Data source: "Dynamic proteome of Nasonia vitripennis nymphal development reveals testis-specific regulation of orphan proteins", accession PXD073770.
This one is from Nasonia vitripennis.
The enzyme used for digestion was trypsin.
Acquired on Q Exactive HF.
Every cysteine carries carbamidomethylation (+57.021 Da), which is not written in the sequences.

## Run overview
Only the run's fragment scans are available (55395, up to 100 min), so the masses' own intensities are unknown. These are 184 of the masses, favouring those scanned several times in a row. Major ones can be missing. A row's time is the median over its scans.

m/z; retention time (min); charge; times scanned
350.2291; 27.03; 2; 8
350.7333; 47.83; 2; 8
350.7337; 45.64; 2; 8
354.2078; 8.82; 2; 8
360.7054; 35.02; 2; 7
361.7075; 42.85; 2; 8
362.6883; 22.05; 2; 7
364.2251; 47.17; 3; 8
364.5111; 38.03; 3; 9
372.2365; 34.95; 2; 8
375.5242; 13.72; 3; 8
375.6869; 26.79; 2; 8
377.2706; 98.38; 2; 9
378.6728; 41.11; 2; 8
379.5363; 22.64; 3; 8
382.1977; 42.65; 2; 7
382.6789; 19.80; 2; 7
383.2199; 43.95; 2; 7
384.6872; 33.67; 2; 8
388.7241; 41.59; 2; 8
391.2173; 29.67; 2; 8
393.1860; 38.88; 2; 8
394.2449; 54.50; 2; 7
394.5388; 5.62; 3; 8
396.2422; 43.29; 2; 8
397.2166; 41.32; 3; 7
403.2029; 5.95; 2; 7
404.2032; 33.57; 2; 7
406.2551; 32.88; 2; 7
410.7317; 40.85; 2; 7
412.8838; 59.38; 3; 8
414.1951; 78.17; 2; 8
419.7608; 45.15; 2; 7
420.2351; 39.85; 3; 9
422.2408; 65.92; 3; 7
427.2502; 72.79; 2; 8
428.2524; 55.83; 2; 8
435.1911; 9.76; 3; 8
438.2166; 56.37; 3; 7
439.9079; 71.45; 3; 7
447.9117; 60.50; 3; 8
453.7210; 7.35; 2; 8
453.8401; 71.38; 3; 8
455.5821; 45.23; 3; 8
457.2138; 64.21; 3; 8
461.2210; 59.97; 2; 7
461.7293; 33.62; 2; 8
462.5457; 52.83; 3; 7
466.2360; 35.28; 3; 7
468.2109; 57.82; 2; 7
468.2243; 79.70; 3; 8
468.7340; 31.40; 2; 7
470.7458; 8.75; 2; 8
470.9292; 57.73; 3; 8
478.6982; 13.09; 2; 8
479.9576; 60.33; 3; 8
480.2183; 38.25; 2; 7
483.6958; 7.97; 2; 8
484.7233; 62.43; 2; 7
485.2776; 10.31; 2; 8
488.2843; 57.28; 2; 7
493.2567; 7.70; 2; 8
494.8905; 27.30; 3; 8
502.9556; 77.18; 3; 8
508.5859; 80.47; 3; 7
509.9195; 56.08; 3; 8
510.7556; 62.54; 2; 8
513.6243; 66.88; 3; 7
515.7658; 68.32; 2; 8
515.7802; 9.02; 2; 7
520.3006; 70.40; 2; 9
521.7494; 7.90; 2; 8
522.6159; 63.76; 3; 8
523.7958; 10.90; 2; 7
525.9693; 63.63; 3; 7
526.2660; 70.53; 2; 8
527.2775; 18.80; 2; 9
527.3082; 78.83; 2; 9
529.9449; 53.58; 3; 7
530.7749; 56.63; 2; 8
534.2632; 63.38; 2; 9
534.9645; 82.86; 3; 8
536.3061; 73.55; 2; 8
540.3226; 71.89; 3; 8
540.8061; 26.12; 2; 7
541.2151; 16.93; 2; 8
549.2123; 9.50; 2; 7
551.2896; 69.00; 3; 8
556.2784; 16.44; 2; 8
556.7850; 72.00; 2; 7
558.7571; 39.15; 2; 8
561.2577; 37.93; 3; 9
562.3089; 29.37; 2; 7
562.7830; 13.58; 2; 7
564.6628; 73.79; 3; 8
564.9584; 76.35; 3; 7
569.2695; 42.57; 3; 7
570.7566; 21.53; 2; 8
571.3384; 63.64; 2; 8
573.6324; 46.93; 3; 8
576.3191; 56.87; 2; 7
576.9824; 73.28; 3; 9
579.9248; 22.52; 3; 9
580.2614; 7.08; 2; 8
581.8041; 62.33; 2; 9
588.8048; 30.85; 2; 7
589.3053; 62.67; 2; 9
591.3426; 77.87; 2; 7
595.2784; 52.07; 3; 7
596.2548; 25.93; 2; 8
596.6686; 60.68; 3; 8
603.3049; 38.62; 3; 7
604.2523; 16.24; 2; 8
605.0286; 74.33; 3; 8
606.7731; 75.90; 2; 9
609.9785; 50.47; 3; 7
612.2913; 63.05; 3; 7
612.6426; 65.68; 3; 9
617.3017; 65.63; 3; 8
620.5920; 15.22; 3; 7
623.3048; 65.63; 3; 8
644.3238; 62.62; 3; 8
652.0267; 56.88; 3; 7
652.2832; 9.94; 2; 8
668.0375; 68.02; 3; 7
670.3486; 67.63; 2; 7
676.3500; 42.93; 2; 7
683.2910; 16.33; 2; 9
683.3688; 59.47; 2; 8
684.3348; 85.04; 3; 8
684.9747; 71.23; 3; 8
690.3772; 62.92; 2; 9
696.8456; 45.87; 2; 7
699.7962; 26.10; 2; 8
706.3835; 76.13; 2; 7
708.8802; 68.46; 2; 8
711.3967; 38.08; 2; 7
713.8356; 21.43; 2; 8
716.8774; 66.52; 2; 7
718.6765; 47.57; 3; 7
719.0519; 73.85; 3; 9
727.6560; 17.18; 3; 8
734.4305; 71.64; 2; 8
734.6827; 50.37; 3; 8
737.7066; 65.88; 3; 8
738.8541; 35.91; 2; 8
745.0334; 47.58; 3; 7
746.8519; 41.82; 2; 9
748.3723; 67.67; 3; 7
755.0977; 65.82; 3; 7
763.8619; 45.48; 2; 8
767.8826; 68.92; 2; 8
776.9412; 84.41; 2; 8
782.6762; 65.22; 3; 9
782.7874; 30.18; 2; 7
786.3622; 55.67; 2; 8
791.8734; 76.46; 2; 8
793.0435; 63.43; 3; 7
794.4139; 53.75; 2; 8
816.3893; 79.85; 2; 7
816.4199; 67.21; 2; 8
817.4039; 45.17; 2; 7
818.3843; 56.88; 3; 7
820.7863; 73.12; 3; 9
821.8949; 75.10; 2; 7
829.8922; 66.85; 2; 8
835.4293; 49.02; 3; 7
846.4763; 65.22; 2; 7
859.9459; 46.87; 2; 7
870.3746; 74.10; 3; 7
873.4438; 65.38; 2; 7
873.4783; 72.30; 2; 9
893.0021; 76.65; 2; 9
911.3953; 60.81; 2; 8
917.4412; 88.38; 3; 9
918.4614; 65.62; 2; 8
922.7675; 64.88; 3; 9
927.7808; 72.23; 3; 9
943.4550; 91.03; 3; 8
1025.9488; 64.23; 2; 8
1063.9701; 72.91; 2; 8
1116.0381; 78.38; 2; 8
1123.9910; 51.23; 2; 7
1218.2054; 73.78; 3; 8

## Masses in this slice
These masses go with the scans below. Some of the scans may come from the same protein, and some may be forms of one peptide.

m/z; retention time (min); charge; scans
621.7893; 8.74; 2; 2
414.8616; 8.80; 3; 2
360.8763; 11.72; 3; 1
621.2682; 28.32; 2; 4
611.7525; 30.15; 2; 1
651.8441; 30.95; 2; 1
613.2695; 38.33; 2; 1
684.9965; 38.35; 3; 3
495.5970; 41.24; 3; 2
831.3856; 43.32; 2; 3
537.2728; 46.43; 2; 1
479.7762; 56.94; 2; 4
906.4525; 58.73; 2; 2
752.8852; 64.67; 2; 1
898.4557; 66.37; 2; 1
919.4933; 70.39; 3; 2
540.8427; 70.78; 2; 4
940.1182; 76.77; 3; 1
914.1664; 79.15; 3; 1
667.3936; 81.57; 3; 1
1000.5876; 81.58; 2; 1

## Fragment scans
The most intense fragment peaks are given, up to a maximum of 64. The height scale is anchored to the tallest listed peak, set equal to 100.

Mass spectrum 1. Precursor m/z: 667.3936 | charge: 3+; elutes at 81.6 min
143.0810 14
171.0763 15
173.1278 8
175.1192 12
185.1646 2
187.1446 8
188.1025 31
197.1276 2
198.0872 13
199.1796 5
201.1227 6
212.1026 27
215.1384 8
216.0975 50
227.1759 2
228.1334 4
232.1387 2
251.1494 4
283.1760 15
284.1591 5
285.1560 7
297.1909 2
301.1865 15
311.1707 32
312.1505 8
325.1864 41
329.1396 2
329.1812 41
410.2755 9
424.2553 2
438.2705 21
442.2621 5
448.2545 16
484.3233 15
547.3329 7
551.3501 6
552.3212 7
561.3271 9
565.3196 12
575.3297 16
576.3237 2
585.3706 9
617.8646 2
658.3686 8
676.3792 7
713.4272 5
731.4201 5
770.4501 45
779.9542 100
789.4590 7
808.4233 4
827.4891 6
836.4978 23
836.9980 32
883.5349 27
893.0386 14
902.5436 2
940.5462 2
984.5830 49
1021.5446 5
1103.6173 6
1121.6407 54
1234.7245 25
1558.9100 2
What each peak is: 175.1192 = y1, 484.3233 = y4, 585.3706 = y5, 713.4272 = y6, 770.4501 = y7, 883.5349 = y8, 984.5830 = y9, 1121.6407 = y10, 561.3271 = y10++, 1234.7245 = y11, 617.8646 = y11++, 1558.9100 = y14, 779.9542 = y14++, 836.4978 = y15++, 893.0386 = y16++, 216.0975 = b2, 329.1812 = b3, 442.2621 = b4, 552.3212 = y10-H2O++, 827.4891 = y15-H2O++, 198.0872 = b2-H2O, 311.1707 = b3-H2O, 424.2553 = b4-H2O, 188.1025 = a2, 301.1865 = a3, 187.1446 = internal TL-CO, 197.1276 = internal TL-H2O, 199.1796 = internal LL-CO, 212.1026 = internal PN, 215.1384 = internal TL, 227.1759 = internal LL, 228.1334 = internal NI, 251.1494 = internal LH, 325.1864 = internal LPN, 438.2705 = internal LLPN, 575.3297 = internal PNILH, 676.3792 = internal PNILHT, 836.9980 = y15++ iso1
Matches:
1) NTLLPNILHTIGQTPLVR - confident, 99%

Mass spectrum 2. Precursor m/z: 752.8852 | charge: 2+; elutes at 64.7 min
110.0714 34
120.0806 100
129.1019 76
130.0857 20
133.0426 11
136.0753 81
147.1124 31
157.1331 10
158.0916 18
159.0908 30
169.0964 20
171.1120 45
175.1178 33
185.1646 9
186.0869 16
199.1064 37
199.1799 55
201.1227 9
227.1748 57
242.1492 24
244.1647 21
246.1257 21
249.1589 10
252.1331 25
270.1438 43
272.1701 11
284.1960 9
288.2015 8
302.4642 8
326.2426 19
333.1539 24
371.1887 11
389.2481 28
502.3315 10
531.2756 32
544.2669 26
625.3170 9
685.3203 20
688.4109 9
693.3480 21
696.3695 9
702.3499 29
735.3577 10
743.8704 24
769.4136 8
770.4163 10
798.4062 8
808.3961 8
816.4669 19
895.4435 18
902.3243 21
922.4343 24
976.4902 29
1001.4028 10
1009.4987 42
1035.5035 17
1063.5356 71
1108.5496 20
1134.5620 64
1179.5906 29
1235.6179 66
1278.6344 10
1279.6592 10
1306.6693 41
What each peak is: 175.1178 = y1, 288.2015 = y2, 389.2481 = y3, 502.3315 = y4, 688.4109 = y5, 816.4669 = y6, 976.4902 = y7, 1063.5356 = y8, 1134.5620 = y9, 1235.6179 = y10, 1306.6693 = y11, 702.3499 = y12++, 199.1064 = b2, 270.1438 = b3, 371.1887 = b4, 158.0916 = y1-NH3, 693.3480 = y12-H2O++, 252.1331 = b3-H2O, 171.1120 = a2, 242.1492 = a3, 743.8704 = precursor-H2O++, 169.0964 = internal PA, 133.0426 = C(cam) immonium, 159.0908 = W immonium
Matches:
1) TPATASCQWLTLR - confident, 99%
Likely interfering peptide: ILVAVNGNVYDVTK, charge 2, m/z 752.92; its peaks: 147.1124 = y1, 227.1748 = b2, 326.2426 = b3, 625.3170 = y5, 895.4435 = y8, 1108.5496 = y10, 1179.5906 = y11

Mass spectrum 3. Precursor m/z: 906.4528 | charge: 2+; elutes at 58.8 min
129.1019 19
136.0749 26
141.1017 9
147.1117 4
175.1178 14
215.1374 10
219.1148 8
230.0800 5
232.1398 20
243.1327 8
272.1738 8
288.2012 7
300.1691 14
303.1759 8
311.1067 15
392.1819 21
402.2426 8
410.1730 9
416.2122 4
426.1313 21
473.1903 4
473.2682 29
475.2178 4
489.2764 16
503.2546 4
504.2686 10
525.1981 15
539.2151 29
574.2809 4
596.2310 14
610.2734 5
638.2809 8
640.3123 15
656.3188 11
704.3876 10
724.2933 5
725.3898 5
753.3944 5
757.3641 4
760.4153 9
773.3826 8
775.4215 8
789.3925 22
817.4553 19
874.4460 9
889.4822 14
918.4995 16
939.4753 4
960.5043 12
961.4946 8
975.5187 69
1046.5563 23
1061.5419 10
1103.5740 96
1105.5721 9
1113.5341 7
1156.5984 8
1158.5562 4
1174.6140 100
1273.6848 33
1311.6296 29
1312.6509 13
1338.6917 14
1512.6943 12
What each peak is: 175.1178 = y1, 232.1398 = y2, 402.2426 = y4, 489.2764 = y5, 817.4553 = y9, 918.4995 = y10, 975.5187 = y11, 1046.5563 = y12, 1103.5740 = y13, 1174.6140 = y14, 1273.6848 = y15, 392.1819 = b3, 539.2151 = b4, 638.2809 = b5, 1156.5984 = y14-H2O, 475.2178 = b4-CH4SO, 773.3826 = b8-CH4SO, 874.4460 = precursor-CH4SO++, 215.1374 = internal TI, 311.1067 = internal YM[Oxidation], 410.1730 = internal YM[Oxidation]V, 426.1313 = internal DYM[Oxidation], 525.1981 = internal DYM[Oxidation]V, 136.0749 = Y immonium
Matches:
1) IDYM[Oxidation]VAGAGTGGTISGIGR - confident, 99%

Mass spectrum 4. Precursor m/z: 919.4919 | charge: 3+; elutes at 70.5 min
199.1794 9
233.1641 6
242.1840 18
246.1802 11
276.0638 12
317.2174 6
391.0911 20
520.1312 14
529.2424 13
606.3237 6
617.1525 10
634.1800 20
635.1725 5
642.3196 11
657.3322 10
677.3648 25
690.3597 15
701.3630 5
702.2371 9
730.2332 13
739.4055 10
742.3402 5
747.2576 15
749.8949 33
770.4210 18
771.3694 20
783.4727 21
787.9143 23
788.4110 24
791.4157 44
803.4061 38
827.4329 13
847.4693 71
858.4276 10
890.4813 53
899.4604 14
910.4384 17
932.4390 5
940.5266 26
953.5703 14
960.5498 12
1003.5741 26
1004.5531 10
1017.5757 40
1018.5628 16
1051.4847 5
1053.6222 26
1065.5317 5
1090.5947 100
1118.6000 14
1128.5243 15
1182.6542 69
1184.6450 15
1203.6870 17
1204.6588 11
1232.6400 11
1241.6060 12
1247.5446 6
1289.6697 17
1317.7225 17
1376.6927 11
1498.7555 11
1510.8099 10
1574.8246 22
What each peak is: 246.1802 = y2, 317.2174 = y3, 606.3237 = y6, 677.3648 = y7, 847.4693 = y9, 960.5498 = y10, 1017.5757 = y11, 1289.6697 = y14, 1574.8246 = y17, 787.9143 = y17++, 827.4329 = b8, 940.5266 = b9, 1053.6222 = b10, 1182.6542 = b11, 783.4727 = y9-CH4SO, 953.5703 = y11-CH4SO, 1510.8099 = y17-CH4SO, 529.2424 = internal PGCTL, 788.4110 = y17++ iso1
Matches:
1) GILKPGCTLIEPTSGNTGIGLAM[Oxidation]AAAVK - probable, 90%

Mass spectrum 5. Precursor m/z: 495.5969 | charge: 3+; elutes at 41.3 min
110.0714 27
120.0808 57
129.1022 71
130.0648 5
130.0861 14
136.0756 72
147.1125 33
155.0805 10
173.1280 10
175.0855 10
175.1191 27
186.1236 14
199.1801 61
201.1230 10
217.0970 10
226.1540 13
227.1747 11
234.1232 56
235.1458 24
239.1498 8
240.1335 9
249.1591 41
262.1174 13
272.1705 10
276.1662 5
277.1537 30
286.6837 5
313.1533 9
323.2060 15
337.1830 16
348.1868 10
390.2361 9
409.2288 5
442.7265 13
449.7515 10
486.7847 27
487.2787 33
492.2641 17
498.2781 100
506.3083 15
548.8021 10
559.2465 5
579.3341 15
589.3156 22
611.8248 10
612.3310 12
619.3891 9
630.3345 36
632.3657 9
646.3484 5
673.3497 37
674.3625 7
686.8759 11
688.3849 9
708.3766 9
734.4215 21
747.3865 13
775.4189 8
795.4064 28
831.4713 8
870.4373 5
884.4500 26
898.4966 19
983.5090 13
What each peak is: 147.1125 = y1, 348.1868 = y3, 673.3497 = y6, 898.4966 = y8, 449.7515 = y8++, 498.2781 = y9++, 612.3310 = y11++, 262.1174 = b2, 129.1022 = y1-H2O, 130.0861 = y1-NH3, 795.4064 = b7-NH3, 234.1232 = a2, 323.2060 = internal PPK, 120.0808 = F immonium
Matches:
1) NFLDPPKPVESNK - confident, 99%
Likely interfering peptide: IIYLVHDELKDK, charge 3, m/z 495.95; its peaks: 227.1747 = b2, 390.2361 = b3, 747.3865 = y6, 884.4500 = y7, 983.5090 = y8

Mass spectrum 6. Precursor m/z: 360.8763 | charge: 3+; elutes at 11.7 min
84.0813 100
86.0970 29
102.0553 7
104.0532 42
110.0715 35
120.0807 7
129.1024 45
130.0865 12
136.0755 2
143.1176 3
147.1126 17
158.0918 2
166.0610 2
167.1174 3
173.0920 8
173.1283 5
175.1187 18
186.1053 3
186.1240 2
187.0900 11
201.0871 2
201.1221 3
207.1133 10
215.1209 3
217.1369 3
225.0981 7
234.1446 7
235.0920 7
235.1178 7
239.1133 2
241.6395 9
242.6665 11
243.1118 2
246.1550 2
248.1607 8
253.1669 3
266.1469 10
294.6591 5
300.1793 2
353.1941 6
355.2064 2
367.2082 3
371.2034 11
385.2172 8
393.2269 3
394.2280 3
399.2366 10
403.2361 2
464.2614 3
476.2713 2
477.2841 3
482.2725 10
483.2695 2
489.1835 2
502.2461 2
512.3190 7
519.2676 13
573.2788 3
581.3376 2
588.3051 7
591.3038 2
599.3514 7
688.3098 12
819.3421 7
What each peak is: 147.1126 = y1, 248.1607 = y2, 385.2172 = y3, 482.2725 = y4, 241.6395 = y4++, 399.2366 = b3, 512.3190 = b4, 599.3514 = b5, 300.1793 = b5++, 129.1024 = y1-H2O, 130.0865 = y1-NH3, 367.2082 = y3-H2O, 464.2614 = y4-H2O, 253.1669 = b2-NH3, 581.3376 = b5-H2O, 84.0813 = K-NH3 immonium, 86.0970 = L/I immonium, 102.0553 = E immonium, 110.0715 = H immonium
Matches:
1) LRELSPHTK - confident, 99%

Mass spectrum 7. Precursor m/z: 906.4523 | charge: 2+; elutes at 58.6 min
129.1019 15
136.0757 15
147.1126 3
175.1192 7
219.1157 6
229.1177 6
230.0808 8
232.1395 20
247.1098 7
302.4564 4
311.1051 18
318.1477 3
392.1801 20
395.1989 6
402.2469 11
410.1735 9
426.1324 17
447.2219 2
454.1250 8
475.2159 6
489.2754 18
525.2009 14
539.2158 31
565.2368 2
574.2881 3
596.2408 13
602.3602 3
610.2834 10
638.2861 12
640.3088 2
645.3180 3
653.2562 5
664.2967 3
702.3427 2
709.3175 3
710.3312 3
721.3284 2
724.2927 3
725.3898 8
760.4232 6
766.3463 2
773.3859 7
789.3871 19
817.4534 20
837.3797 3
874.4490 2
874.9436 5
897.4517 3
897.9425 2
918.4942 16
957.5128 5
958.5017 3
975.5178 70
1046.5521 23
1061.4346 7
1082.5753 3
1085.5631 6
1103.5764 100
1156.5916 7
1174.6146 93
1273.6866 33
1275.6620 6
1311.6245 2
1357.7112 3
The same precursor as scan 3 and at about the same time. Shared peaks include scan 3's y5, y9, y10, y11, y12, y13, y14 and y15.
What each peak is: 175.1192 = y1, 232.1395 = y2, 402.2469 = y4, 489.2754 = y5, 602.3602 = y6, 760.4232 = y8, 817.4534 = y9, 918.4942 = y10, 975.5178 = y11, 1046.5521 = y12, 1103.5764 = y13, 1174.6146 = y14, 1273.6866 = y15, 229.1177 = b2, 392.1801 = b3, 539.2158 = b4, 638.2861 = b5, 709.3175 = b6, 766.3463 = b7, 837.3797 = b8, 957.5128 = y11-H2O, 958.5017 = y11-NH3, 1085.5631 = y13-H2O, 1156.5916 = y14-H2O, 702.3427 = y16-NH3++, 475.2159 = b4-CH4SO, 574.2881 = b5-CH4SO, 645.3180 = b6-CH4SO, 773.3859 = b8-CH4SO, 874.4490 = precursor-CH4SO++, 897.4517 = precursor-H2O++, 897.9425 = precursor-NH3++, 219.1157 = internal M[Oxidation]V-CO, 247.1098 = internal M[Oxidation]V, 311.1051 = internal YM[Oxidation], 318.1477 = internal M[Oxidation]VA, 410.1735 = internal YM[Oxidation]V, 426.1324 = internal DYM[Oxidation], 525.2009 = internal DYM[Oxidation]V, 136.0757 = Y immonium
Matches:
1) IDYM[Oxidation]VAGAGTGGTISGIGR - confident, 99%

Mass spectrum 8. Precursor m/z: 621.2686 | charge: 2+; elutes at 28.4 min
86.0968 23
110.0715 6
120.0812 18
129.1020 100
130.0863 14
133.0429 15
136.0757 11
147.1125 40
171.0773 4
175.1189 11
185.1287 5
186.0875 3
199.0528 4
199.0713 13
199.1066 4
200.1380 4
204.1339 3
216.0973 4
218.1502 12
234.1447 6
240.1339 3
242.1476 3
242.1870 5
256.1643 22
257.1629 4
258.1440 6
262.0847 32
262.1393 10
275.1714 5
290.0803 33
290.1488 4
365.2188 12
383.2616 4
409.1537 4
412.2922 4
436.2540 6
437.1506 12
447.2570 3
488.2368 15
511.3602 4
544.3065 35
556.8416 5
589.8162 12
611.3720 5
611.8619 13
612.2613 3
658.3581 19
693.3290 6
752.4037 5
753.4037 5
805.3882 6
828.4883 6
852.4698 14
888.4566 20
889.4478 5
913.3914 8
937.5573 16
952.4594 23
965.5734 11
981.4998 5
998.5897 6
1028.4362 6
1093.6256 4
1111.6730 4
What each peak is: 147.1125 = y1, 447.2570 = y5, 544.3065 = y6, 658.3581 = y7, 805.3882 = y8, 952.4594 = y9, 290.0803 = b2, 437.1506 = b3, 129.1020 = y1-H2O, 130.0863 = y1-NH3, 888.4566 = y9-CH4SO, 133.0429 = a1, 262.0847 = a2, 409.1537 = a3, 612.2613 = precursor-H2O++, 120.0812 = F immonium
Matches:
1) CEFM[Oxidation]NPGGSVK - confident, 99%

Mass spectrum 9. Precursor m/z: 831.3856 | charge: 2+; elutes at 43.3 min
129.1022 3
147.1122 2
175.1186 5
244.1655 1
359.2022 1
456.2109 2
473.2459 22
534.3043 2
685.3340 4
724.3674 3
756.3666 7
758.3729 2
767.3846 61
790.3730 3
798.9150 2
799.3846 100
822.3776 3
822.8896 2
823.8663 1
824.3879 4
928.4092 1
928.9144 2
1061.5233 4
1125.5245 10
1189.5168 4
What each peak is: 175.1186 = y1, 359.2022 = y3, 473.2459 = y4, 685.3340 = y6, 534.3043 = y9++, 1189.5168 = b9, 824.3879 = y7-NH3, 1125.5245 = b9-CH4SO, 799.3846 = precursor-CH4SO++, 822.3776 = precursor-H2O++
Matches:
1) [Acetyl]-M[Oxidation]EM[Oxidation]ELIRPDNPSR - probable, 90%

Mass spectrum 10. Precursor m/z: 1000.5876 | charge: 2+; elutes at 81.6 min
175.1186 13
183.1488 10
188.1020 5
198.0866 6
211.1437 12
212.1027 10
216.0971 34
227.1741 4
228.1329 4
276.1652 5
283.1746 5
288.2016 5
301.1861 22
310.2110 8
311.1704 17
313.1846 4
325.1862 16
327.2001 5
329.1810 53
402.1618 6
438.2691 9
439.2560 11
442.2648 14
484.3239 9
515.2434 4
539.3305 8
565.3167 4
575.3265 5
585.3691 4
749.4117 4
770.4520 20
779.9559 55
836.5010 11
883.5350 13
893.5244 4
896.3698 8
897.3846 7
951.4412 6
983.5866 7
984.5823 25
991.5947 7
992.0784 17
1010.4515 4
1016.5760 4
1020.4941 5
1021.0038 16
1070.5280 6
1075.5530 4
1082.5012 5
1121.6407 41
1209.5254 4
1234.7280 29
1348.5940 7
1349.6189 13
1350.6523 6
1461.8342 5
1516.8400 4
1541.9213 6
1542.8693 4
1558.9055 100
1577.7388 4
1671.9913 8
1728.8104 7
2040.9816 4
Same neutral mass as scan 1, at another charge and at about the same time. The peaks in common include scan 1's y7, y8, y9, y10, y11, y14, y14++ and y15++.
What each peak is: 175.1186 = y1, 484.3239 = y4, 585.3691 = y5, 770.4520 = y7, 883.5350 = y8, 984.5823 = y9, 1121.6407 = y10, 1234.7280 = y11, 1558.9055 = y14, 779.9559 = y14++, 1671.9913 = y15, 836.5010 = y15++, 216.0971 = b2, 329.1810 = b3, 442.2648 = b4, 1516.8400 = b14, 198.0866 = b2-H2O, 311.1704 = b3-H2O, 749.4117 = b7-NH3, 188.1020 = a2, 301.1861 = a3, 992.0784 = precursor-NH3++, 183.1488 = internal LP-CO, 211.1437 = internal LP, 212.1027 = internal PN, 227.1741 = internal LL, 228.1329 = internal NI, 310.2110 = internal PLV, 325.1862 = internal LPN, 438.2691 = internal LLPN, 575.3265 = internal PNILH
Matches:
1) NTLLPNILHTIGQTPLVR - confident, 99%

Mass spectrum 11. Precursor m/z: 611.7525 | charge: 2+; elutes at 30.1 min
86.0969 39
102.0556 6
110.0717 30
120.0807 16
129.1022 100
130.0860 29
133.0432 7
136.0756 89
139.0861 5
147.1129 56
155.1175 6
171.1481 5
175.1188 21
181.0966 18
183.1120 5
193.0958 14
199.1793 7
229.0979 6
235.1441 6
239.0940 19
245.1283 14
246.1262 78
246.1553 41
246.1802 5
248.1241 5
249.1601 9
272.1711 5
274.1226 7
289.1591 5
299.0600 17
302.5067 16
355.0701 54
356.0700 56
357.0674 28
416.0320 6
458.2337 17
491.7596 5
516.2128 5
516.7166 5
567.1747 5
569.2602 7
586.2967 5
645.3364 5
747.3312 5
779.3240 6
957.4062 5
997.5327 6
What each peak is: -
Matches: no confident match

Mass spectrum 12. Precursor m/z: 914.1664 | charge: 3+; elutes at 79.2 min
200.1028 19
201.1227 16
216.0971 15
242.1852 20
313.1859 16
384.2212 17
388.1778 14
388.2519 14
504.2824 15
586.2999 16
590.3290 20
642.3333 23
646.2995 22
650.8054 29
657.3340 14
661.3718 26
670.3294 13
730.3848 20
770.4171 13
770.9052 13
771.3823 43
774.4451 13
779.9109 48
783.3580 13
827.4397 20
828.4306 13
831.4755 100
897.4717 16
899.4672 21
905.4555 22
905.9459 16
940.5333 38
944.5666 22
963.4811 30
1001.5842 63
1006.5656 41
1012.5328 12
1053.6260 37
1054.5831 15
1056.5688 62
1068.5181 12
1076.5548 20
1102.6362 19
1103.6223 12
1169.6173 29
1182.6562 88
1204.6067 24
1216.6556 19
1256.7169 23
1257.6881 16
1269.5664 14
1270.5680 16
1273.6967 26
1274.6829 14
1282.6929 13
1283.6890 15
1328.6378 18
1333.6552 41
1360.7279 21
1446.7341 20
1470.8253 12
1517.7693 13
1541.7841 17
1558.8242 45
Relative to scan 4, this peptide measures about 15.98 Da lighter. Recurring here: that scan's b8, b9, b10 and b11. Moved by the same mass: scan 4's y9 to 831.4755, y10 to 944.5666, y11 to 1001.5842, y14 to 1273.6967, y17 to 1558.8242.
What each peak is: 388.2519 = y4, 590.3290 = y6, 661.3718 = y7, 774.4451 = y8, 831.4755 = y9, 944.5666 = y10, 1001.5842 = y11, 1102.6362 = y12, 1216.6556 = y13, 1273.6967 = y14, 1360.7279 = y15, 1558.8242 = y17, 779.9109 = y17++, 827.4397 = b8, 940.5333 = b9, 1053.6260 = b10, 1182.6562 = b11, 1541.7841 = y17-NH3, 770.9052 = y17-H2O++, 216.0971 = internal NT, 242.1852 = internal LK, 313.1859 = internal AAAV, 642.3333 = internal PGCTLI
Matches:
1) GILKPGCTLIEPTSGNTGIGLAMAAAVK - confident, 99%

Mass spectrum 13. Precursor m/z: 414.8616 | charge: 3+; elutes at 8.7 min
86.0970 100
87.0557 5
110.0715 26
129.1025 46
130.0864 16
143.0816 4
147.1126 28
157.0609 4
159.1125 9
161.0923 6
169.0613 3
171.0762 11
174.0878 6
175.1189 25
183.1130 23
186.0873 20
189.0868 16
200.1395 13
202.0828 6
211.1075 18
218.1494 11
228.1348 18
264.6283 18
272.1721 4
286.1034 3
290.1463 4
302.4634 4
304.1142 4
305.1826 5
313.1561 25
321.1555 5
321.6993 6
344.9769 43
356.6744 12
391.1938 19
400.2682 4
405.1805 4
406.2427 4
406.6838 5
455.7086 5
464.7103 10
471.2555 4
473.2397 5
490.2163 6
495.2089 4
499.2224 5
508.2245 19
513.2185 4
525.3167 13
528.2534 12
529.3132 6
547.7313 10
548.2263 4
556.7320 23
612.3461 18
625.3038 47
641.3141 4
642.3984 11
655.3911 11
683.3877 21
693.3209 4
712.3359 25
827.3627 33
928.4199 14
What each peak is: 175.1189 = y1, 290.1463 = y2, 391.1938 = y3, 528.2534 = y4, 264.6283 = y4++, 625.3038 = y5, 313.1561 = y5++, 712.3359 = y6, 356.6744 = y6++, 827.3627 = y7, 928.4199 = y8, 464.7103 = y8++, 508.2245 = y9++, 228.1348 = b2, 405.1805 = y7-H2O++, 455.7086 = y8-H2O++, 499.2224 = y9-H2O++, 556.7320 = y10-NH3++, 211.1075 = b2-NH3, 200.1395 = a2, 161.0923 = internal ST-CO, 171.0762 = internal ST-H2O, 174.0878 = internal NS-CO, 189.0868 = internal ST, 202.0828 = internal NS, 286.1034 = internal STD-H2O, 304.1142 = internal STD, 86.0970 = L/I immonium, 87.0557 = N immonium, 110.0715 = H immonium
Matches:
1) LNSTDSPHTDR - confident, 99%
Likely interfering peptide: SRAPISAK, charge 2, m/z 415.25; its peaks: 147.1126 = y1, 218.1494 = y2, 305.1826 = y3, 525.3167 = b5, 612.3461 = b6, 683.3877 = b7

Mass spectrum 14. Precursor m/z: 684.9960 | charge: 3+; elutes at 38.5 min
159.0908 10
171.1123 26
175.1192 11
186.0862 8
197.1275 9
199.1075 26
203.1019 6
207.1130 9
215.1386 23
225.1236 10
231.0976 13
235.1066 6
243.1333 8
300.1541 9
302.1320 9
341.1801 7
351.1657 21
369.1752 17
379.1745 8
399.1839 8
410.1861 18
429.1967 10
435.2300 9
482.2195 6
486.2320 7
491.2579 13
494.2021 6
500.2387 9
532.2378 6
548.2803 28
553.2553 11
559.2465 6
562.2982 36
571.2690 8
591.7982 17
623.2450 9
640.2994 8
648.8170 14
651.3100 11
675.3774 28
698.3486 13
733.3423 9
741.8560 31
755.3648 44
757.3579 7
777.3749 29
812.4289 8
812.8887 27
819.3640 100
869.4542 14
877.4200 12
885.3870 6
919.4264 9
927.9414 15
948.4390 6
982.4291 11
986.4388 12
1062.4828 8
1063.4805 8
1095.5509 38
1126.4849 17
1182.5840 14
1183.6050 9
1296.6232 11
What each peak is: 175.1192 = y1, 491.2579 = y4, 562.2982 = y5, 675.3774 = y6, 812.4289 = y7, 869.4542 = y8, 435.2300 = y8++, 1095.5509 = y10, 548.2803 = y10++, 1182.5840 = y11, 591.7982 = y11++, 1296.6232 = y12, 648.8170 = y12++, 741.8560 = y13++, 777.3749 = y14++, 812.8887 = y15++, 877.4200 = y16++, 927.9414 = y17++, 651.3100 = y18+++, 199.1075 = b2, 300.1541 = b3, 429.1967 = b4, 500.2387 = b5, 571.2690 = b6, 757.3579 = b7, 640.2994 = y12-NH3++, 733.3423 = y13-NH3++, 919.4264 = y17-NH3++, 482.2195 = b5-H2O, 553.2553 = b6-H2O, 171.1123 = a2, 203.1019 = internal TE-CO, 231.0976 = internal TE, 302.1320 = internal TEA, 399.1839 = internal PTEA, 159.0908 = W immonium
Matches:
1) TPTEAAWNSPEGHIATSQR - confident, 99%
Likely interfering peptide: ELGSYPVEDGM[Oxidation]R, charge 2, m/z 684.81; its peaks: 243.1333 = b2, 379.1745 = y3, 494.2021 = y4, 623.2450 = y5, 819.3640 = y7, 982.4291 = y8, 1126.4849 = y10

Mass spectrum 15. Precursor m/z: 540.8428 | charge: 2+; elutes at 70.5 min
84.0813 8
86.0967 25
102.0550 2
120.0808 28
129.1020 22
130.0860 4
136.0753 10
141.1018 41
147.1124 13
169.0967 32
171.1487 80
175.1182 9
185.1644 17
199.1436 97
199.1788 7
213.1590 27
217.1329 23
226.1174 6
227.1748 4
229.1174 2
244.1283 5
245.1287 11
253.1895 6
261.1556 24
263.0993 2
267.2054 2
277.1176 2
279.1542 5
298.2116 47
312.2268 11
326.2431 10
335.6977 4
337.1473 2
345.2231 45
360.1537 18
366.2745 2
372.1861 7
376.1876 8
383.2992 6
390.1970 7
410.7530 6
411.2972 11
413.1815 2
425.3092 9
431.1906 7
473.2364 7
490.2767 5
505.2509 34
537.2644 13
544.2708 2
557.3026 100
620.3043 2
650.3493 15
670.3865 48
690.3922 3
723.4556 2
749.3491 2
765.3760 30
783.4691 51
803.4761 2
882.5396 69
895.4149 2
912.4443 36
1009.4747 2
What each peak is: 175.1182 = y1, 345.2231 = y3, 557.3026 = y5, 279.1542 = y5++, 670.3865 = y6, 335.6977 = y6++, 783.4691 = y7, 882.5396 = y8, 199.1436 = b2, 298.2116 = b3, 411.2972 = b4, 171.1487 = a2, 383.2992 = a4, 185.1644 = internal VL-CO, 199.1788 = internal LL-CO, 213.1590 = internal VL, 227.1748 = internal LL, 312.2268 = internal VVL, 326.2431 = internal VLL, 425.3092 = internal VVLL, 86.0967 = L/I immonium
Matches:
1) VVVLLPDGIR - confident, 99%
Likely interfering peptide: APFDLFENK, charge 2, m/z 540.77; its peaks: 147.1124 = y1, 169.0967 = b2, 261.1556 = y2, 390.1970 = y3, 431.1906 = b4, 537.2644 = y4, 544.2708 = b5, 650.3493 = y5, 765.3760 = y6, 912.4443 = y7

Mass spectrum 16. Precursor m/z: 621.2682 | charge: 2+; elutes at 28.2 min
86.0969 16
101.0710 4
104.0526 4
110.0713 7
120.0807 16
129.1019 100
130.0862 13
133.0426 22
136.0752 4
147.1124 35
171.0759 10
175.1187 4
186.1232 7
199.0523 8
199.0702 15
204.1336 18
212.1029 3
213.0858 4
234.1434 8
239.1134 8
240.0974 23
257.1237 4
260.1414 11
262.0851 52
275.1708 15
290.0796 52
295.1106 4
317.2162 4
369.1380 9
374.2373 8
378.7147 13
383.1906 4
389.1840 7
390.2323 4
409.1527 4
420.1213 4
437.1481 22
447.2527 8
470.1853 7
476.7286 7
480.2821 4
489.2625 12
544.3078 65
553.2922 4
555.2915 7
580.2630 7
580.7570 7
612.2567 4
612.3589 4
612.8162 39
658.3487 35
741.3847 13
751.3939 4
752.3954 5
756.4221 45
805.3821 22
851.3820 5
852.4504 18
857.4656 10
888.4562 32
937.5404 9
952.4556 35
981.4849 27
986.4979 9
The same precursor as scan 8 and at about the same time. Recurring here: scan 8's b2, b3, y1, y5, y6, y7, y8 and y9.
What each peak is: 147.1124 = y1, 390.2323 = y4, 447.2527 = y5, 544.3078 = y6, 658.3487 = y7, 805.3821 = y8, 952.4556 = y9, 476.7286 = y9++, 290.0796 = b2, 437.1481 = b3, 129.1019 = y1-H2O, 130.0862 = y1-NH3, 741.3847 = y8-CH4SO, 888.4562 = y9-CH4SO, 133.0426 = a1, 262.0851 = a2, 409.1527 = a3, 612.2567 = precursor-H2O++, 212.1029 = internal NP, 295.1106 = internal FM[Oxidation], 104.0526 = M immonium, 120.0807 = F immonium
Matches:
1) CEFM[Oxidation]NPGGSVK - confident, 99%
Likely interfering peptide: QQETPAVDVAGK, charge 2, m/z 621.82; its peaks: 204.1336 = y2, 257.1237 = b2, 275.1708 = y3, 374.2373 = y4, 489.2625 = y5, 756.4221 = y8, 857.4656 = y9

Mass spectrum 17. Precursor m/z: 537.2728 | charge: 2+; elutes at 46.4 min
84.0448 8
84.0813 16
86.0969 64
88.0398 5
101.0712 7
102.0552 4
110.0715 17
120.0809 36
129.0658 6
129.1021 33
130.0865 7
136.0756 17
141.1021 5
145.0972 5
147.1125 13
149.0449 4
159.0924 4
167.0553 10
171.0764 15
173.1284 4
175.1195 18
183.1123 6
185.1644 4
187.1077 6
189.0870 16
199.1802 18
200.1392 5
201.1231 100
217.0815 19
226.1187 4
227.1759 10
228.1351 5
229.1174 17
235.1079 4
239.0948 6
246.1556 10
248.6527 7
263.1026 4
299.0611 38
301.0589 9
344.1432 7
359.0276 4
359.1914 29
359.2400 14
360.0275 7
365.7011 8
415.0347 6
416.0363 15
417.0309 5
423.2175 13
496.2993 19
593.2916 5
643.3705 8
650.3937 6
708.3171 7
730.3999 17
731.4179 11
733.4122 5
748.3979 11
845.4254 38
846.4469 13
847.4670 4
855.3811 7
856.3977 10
What each peak is: 175.1195 = y1, 246.1556 = y2, 359.2400 = y3, 496.2993 = y4, 248.6527 = y4++, 643.3705 = y5, 730.3999 = y6, 365.7011 = y6++, 845.4254 = y7, 423.2175 = y7++, 229.1174 = b2, 344.1432 = b3, 88.0398 = a1, 201.1231 = a2, 235.1079 = internal SF, 86.0969 = L/I immonium, 110.0715 = H immonium, 120.0809 = F immonium
Matches:
1) DIDSFHLAR - confident, 99%

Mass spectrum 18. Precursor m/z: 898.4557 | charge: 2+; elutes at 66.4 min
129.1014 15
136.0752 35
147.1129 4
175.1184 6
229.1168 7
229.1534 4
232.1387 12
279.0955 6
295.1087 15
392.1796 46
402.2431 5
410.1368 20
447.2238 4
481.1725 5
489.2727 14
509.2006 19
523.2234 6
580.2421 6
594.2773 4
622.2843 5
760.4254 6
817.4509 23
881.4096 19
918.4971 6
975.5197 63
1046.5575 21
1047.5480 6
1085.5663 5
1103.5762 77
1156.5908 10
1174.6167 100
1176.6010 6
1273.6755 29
Compared with scan 7, the neutral mass is about 15.99 Da lighter. Shared peaks include scan 7's y8, y9, y10, y11, y12, y13, y14 and y15. Moved by the same mass: scan 7's b4 to 523.2234, b5 to 622.2843.
What each peak is: 175.1184 = y1, 232.1387 = y2, 402.2431 = y4, 489.2727 = y5, 760.4254 = y8, 817.4509 = y9, 918.4971 = y10, 975.5197 = y11, 1046.5575 = y12, 1103.5762 = y13, 1174.6167 = y14, 1273.6755 = y15, 229.1168 = b2, 392.1796 = b3, 523.2234 = b4, 622.2843 = b5, 1085.5663 = y13-H2O, 1156.5908 = y14-H2O, 279.0955 = internal DY, 295.1087 = internal YM, 410.1368 = internal DYM, 509.2006 = internal DYMV, 136.0752 = Y immonium
Matches:
1) IDYMVAGAGTGGTISGIGR - confident, 99%

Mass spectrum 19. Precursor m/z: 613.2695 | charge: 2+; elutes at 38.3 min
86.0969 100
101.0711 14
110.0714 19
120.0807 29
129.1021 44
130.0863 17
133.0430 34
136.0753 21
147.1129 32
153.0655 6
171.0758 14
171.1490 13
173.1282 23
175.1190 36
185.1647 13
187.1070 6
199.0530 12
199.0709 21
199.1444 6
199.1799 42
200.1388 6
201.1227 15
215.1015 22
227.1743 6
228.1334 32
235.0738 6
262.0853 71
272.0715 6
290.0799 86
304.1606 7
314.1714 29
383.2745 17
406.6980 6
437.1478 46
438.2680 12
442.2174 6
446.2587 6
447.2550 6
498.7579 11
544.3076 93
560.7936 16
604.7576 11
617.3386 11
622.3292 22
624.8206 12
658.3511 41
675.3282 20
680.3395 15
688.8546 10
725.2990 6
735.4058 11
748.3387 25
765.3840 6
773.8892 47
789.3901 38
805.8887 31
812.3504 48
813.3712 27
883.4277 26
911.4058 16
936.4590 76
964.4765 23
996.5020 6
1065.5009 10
Relative to scan 16, this peptide measures about 16.00 Da lighter. The peaks in common include that scan's b2, b3, y1, y5, y6 and y7. Moved by the same mass: scan 16's y8 to 789.3901, y9 to 936.4590.
What each peak is: 147.1129 = y1, 447.2550 = y5, 544.3076 = y6, 658.3511 = y7, 789.3901 = y8, 936.4590 = y9, 1065.5009 = y10, 290.0799 = b2, 437.1478 = b3, 129.1021 = y1-H2O, 130.0863 = y1-NH3, 272.0715 = b2-H2O, 133.0430 = a1, 262.0853 = a2, 604.7576 = precursor-NH3++, 120.0807 = F immonium
Matches:
1) CEFMNPGGSVK - confident, 99%
Likely interfering peptide: AGVLAHLEEER, charge 2, m/z 612.32; its peaks: 175.1190 = y1, 228.1334 = b3, 304.1606 = y2, 675.3282 = y5, 883.4277 = y7, 996.5020 = y8

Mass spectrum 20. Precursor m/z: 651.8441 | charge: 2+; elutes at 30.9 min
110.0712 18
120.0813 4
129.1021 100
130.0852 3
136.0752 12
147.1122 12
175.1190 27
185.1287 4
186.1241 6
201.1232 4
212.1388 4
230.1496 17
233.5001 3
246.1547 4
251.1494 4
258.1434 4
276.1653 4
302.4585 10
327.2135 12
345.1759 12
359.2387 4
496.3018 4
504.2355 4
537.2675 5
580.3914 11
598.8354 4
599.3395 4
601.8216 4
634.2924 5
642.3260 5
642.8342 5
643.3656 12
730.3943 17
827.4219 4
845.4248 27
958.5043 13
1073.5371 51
Compared with scan 17, this peptide measures about 229.14 Da heavier. Shared peaks include scan 17's y1, y2, y3, y4, y5, y6 and y7.
What each peak is: 175.1190 = y1, 246.1547 = y2, 359.2387 = y3, 496.3018 = y4, 643.3656 = y5, 730.3943 = y6, 845.4248 = y7, 958.5043 = y8, 1073.5371 = y9, 537.2675 = y9++, 230.1496 = b2, 345.1759 = b3, 827.4219 = y7-H2O, 212.1388 = b2-H2O, 642.8342 = precursor-H2O++, 185.1287 = internal LA, 251.1494 = internal HL, 110.0712 = H immonium, 120.0813 = F immonium
Matches:
1) TKDIDSFHLAR - confident, 99%

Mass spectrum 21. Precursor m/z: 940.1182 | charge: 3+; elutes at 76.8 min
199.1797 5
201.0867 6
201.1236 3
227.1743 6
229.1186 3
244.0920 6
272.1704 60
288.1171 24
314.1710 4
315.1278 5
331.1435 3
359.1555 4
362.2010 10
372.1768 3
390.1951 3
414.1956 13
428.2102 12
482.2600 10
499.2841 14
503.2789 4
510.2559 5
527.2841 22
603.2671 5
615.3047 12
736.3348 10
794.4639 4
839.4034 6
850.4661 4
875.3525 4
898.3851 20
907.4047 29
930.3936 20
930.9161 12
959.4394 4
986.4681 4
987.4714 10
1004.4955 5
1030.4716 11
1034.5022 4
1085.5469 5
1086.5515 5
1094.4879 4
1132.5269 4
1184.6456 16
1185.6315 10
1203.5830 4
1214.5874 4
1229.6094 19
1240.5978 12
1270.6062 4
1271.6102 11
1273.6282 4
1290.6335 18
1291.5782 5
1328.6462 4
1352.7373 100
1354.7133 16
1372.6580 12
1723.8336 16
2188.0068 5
What each peak is: 272.1704 = y2, 603.2671 = y5, 959.4394 = y8, 1030.4716 = y9, 1240.5978 = y11, 1723.8336 = y16, 288.1171 = b3, 359.1555 = b4, 1094.4879 = b10, 987.4714 = b19++, 414.1956 = y7-NH3++, 428.2102 = internal ADLQ, 736.3348 = internal PSDIWH
Matches:
1) SAEAPSDIWHPAEVSPIADLQSEDPR selected as M+1 - probable, 90%

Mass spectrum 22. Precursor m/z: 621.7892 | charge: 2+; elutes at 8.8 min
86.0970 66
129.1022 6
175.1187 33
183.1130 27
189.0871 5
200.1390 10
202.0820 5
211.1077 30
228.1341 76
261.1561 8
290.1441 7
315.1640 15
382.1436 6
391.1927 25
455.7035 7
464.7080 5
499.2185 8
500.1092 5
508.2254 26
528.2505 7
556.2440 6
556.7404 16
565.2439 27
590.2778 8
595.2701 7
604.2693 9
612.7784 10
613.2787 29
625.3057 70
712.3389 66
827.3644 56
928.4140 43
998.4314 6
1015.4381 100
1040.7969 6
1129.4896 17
The same neutral mass as scan 13, at another charge and at about the same time. Recurring here: that scan's y3, y4, y5, y6, y7, y8, y8++ and y9++.
What each peak is: 175.1187 = y1, 290.1441 = y2, 391.1927 = y3, 528.2505 = y4, 625.3057 = y5, 712.3389 = y6, 827.3644 = y7, 928.4140 = y8, 464.7080 = y8++, 1015.4381 = y9, 508.2254 = y9++, 1129.4896 = y10, 565.2439 = y10++, 228.1341 = b2, 315.1640 = b3, 455.7035 = y8-H2O++, 499.2185 = y9-H2O++, 556.2440 = y10-H2O++, 556.7404 = y10-NH3++, 211.1077 = b2-NH3, 200.1390 = a2, 612.7784 = precursor-H2O++, 613.2787 = precursor-NH3++, 189.0871 = internal ST, 202.0820 = internal NS, 86.0970 = L/I immonium
Matches:
1) LNSTDSPHTDR - confident, 99%

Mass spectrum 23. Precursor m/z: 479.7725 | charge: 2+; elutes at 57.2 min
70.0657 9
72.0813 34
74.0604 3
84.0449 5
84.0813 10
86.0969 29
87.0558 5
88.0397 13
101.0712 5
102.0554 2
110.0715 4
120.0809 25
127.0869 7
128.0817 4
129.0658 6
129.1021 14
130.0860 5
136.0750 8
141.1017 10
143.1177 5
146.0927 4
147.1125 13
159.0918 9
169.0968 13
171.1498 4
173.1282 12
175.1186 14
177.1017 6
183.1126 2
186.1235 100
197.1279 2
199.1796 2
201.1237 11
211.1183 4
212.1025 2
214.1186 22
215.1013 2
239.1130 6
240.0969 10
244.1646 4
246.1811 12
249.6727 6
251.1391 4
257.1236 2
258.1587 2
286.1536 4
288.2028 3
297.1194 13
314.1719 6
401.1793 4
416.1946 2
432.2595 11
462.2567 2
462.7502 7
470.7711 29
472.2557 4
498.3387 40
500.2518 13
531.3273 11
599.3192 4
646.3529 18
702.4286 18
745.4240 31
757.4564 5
What each peak is: 147.1125 = y1, 246.1811 = y2, 432.2595 = y3, 531.3273 = y4, 646.3529 = y5, 745.4240 = y6, 214.1186 = b2, 129.1021 = y1-H2O, 130.0860 = y1-NH3, 87.0558 = a1, 186.1235 = a2, 470.7711 = precursor-H2O++, 215.1013 = internal VD, 258.1587 = internal VW-CO, 286.1536 = internal VW, 314.1719 = internal VVD, 401.1793 = internal DVW, 500.2518 = internal VDVW, 72.0813 = V immonium, 84.0813 = K-NH3 immonium, 88.0397 = D immonium, 159.0918 = W immonium
Matches:
1) NVVDVWVK - confident, 99%

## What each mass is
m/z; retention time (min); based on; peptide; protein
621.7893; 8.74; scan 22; LNSTDSPHTDR; Cystathionine beta-synthase (A0A7M7GAW2)
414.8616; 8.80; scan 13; LNSTDSPHTDR; Cystathionine beta-synthase (A0A7M7GAW2)
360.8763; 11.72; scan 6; LRELSPHTK; Cystathionine beta-synthase (A0A7M7GAW2)
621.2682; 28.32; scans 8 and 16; CEFM[Oxidation]NPGGSVK; Cystathionine beta-synthase (A0A7M7GAW2)
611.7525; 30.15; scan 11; unknown; -
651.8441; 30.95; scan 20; TKDIDSFHLAR; Cystathionine beta-synthase (A0A7M7GAW2)
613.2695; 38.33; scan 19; CEFMNPGGSVK; Cystathionine beta-synthase (A0A7M7GAW2)
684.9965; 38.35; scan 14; TPTEAAWNSPEGHIATSQR; Cystathionine beta-synthase (A0A7M7GAW2)
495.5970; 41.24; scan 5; NFLDPPKPVESNK; Cystathionine beta-synthase (A0A7M7GAW2)
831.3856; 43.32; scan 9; [Acetyl]-M[Oxidation]EM[Oxidation]ELIRPDNPSR; Cystathionine beta-synthase (A0A7M7GAW2)
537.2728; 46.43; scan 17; DIDSFHLAR; Cystathionine beta-synthase (A0A7M7GAW2)
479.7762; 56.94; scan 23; NVVDVWVK; Cystathionine beta-synthase (A0A7M7GAW2)
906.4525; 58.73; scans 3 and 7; IDYM[Oxidation]VAGAGTGGTISGIGR; Cystathionine beta-synthase (A0A7M7GAW2)
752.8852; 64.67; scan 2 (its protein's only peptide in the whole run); TPATASCQWLTLR; PIH1D1/2/3 CS-like domain-containing protein (A0A7M7Q1N6) (rests on one peptide)
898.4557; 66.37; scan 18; IDYMVAGAGTGGTISGIGR; Cystathionine beta-synthase (A0A7M7GAW2)
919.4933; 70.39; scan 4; GILKPGCTLIEPTSGNTGIGLAM[Oxidation]AAAVK; Cystathionine beta-synthase (A0A7M7GAW2)
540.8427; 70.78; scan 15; VVVLLPDGIR; Cystathionine beta-synthase (A0A7M7GAW2)
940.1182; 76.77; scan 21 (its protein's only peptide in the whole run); SAEAPSDIWHPAEVSPIADLQSEDPR selected as M+1; PIH1D1/2/3 CS-like domain-containing protein (A0A7M7Q1N6) (rests on one peptide)
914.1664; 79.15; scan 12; GILKPGCTLIEPTSGNTGIGLAMAAAVK; Cystathionine beta-synthase (A0A7M7GAW2)
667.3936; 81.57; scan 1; NTLLPNILHTIGQTPLVR; Cystathionine beta-synthase (A0A7M7GAW2)
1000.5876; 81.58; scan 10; NTLLPNILHTIGQTPLVR; Cystathionine beta-synthase (A0A7M7GAW2)

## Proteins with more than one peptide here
- Scans 1, 3, 4, 5, 6, 7, 8, 9, 10, 12, 13, 14, 15, 16, 17, 18, 19, 20, 22 and 23: 13 peptides of Cystathionine beta-synthase (100115316, A0A7M7GAW2). These scans cover residues 1-13, 18-28, 35-52, 70-80, 95-122, 152-170, 209-227, 229-237, 279-297, 331-340 and 356-368 of its 499 residues.
- Scans 2 and 21: 2 peptides of PIH1D1/2/3 CS-like domain-containing protein (A0A7M7Q1N6). These scans cover residues 66-91 and 117-129 of its 204 residues.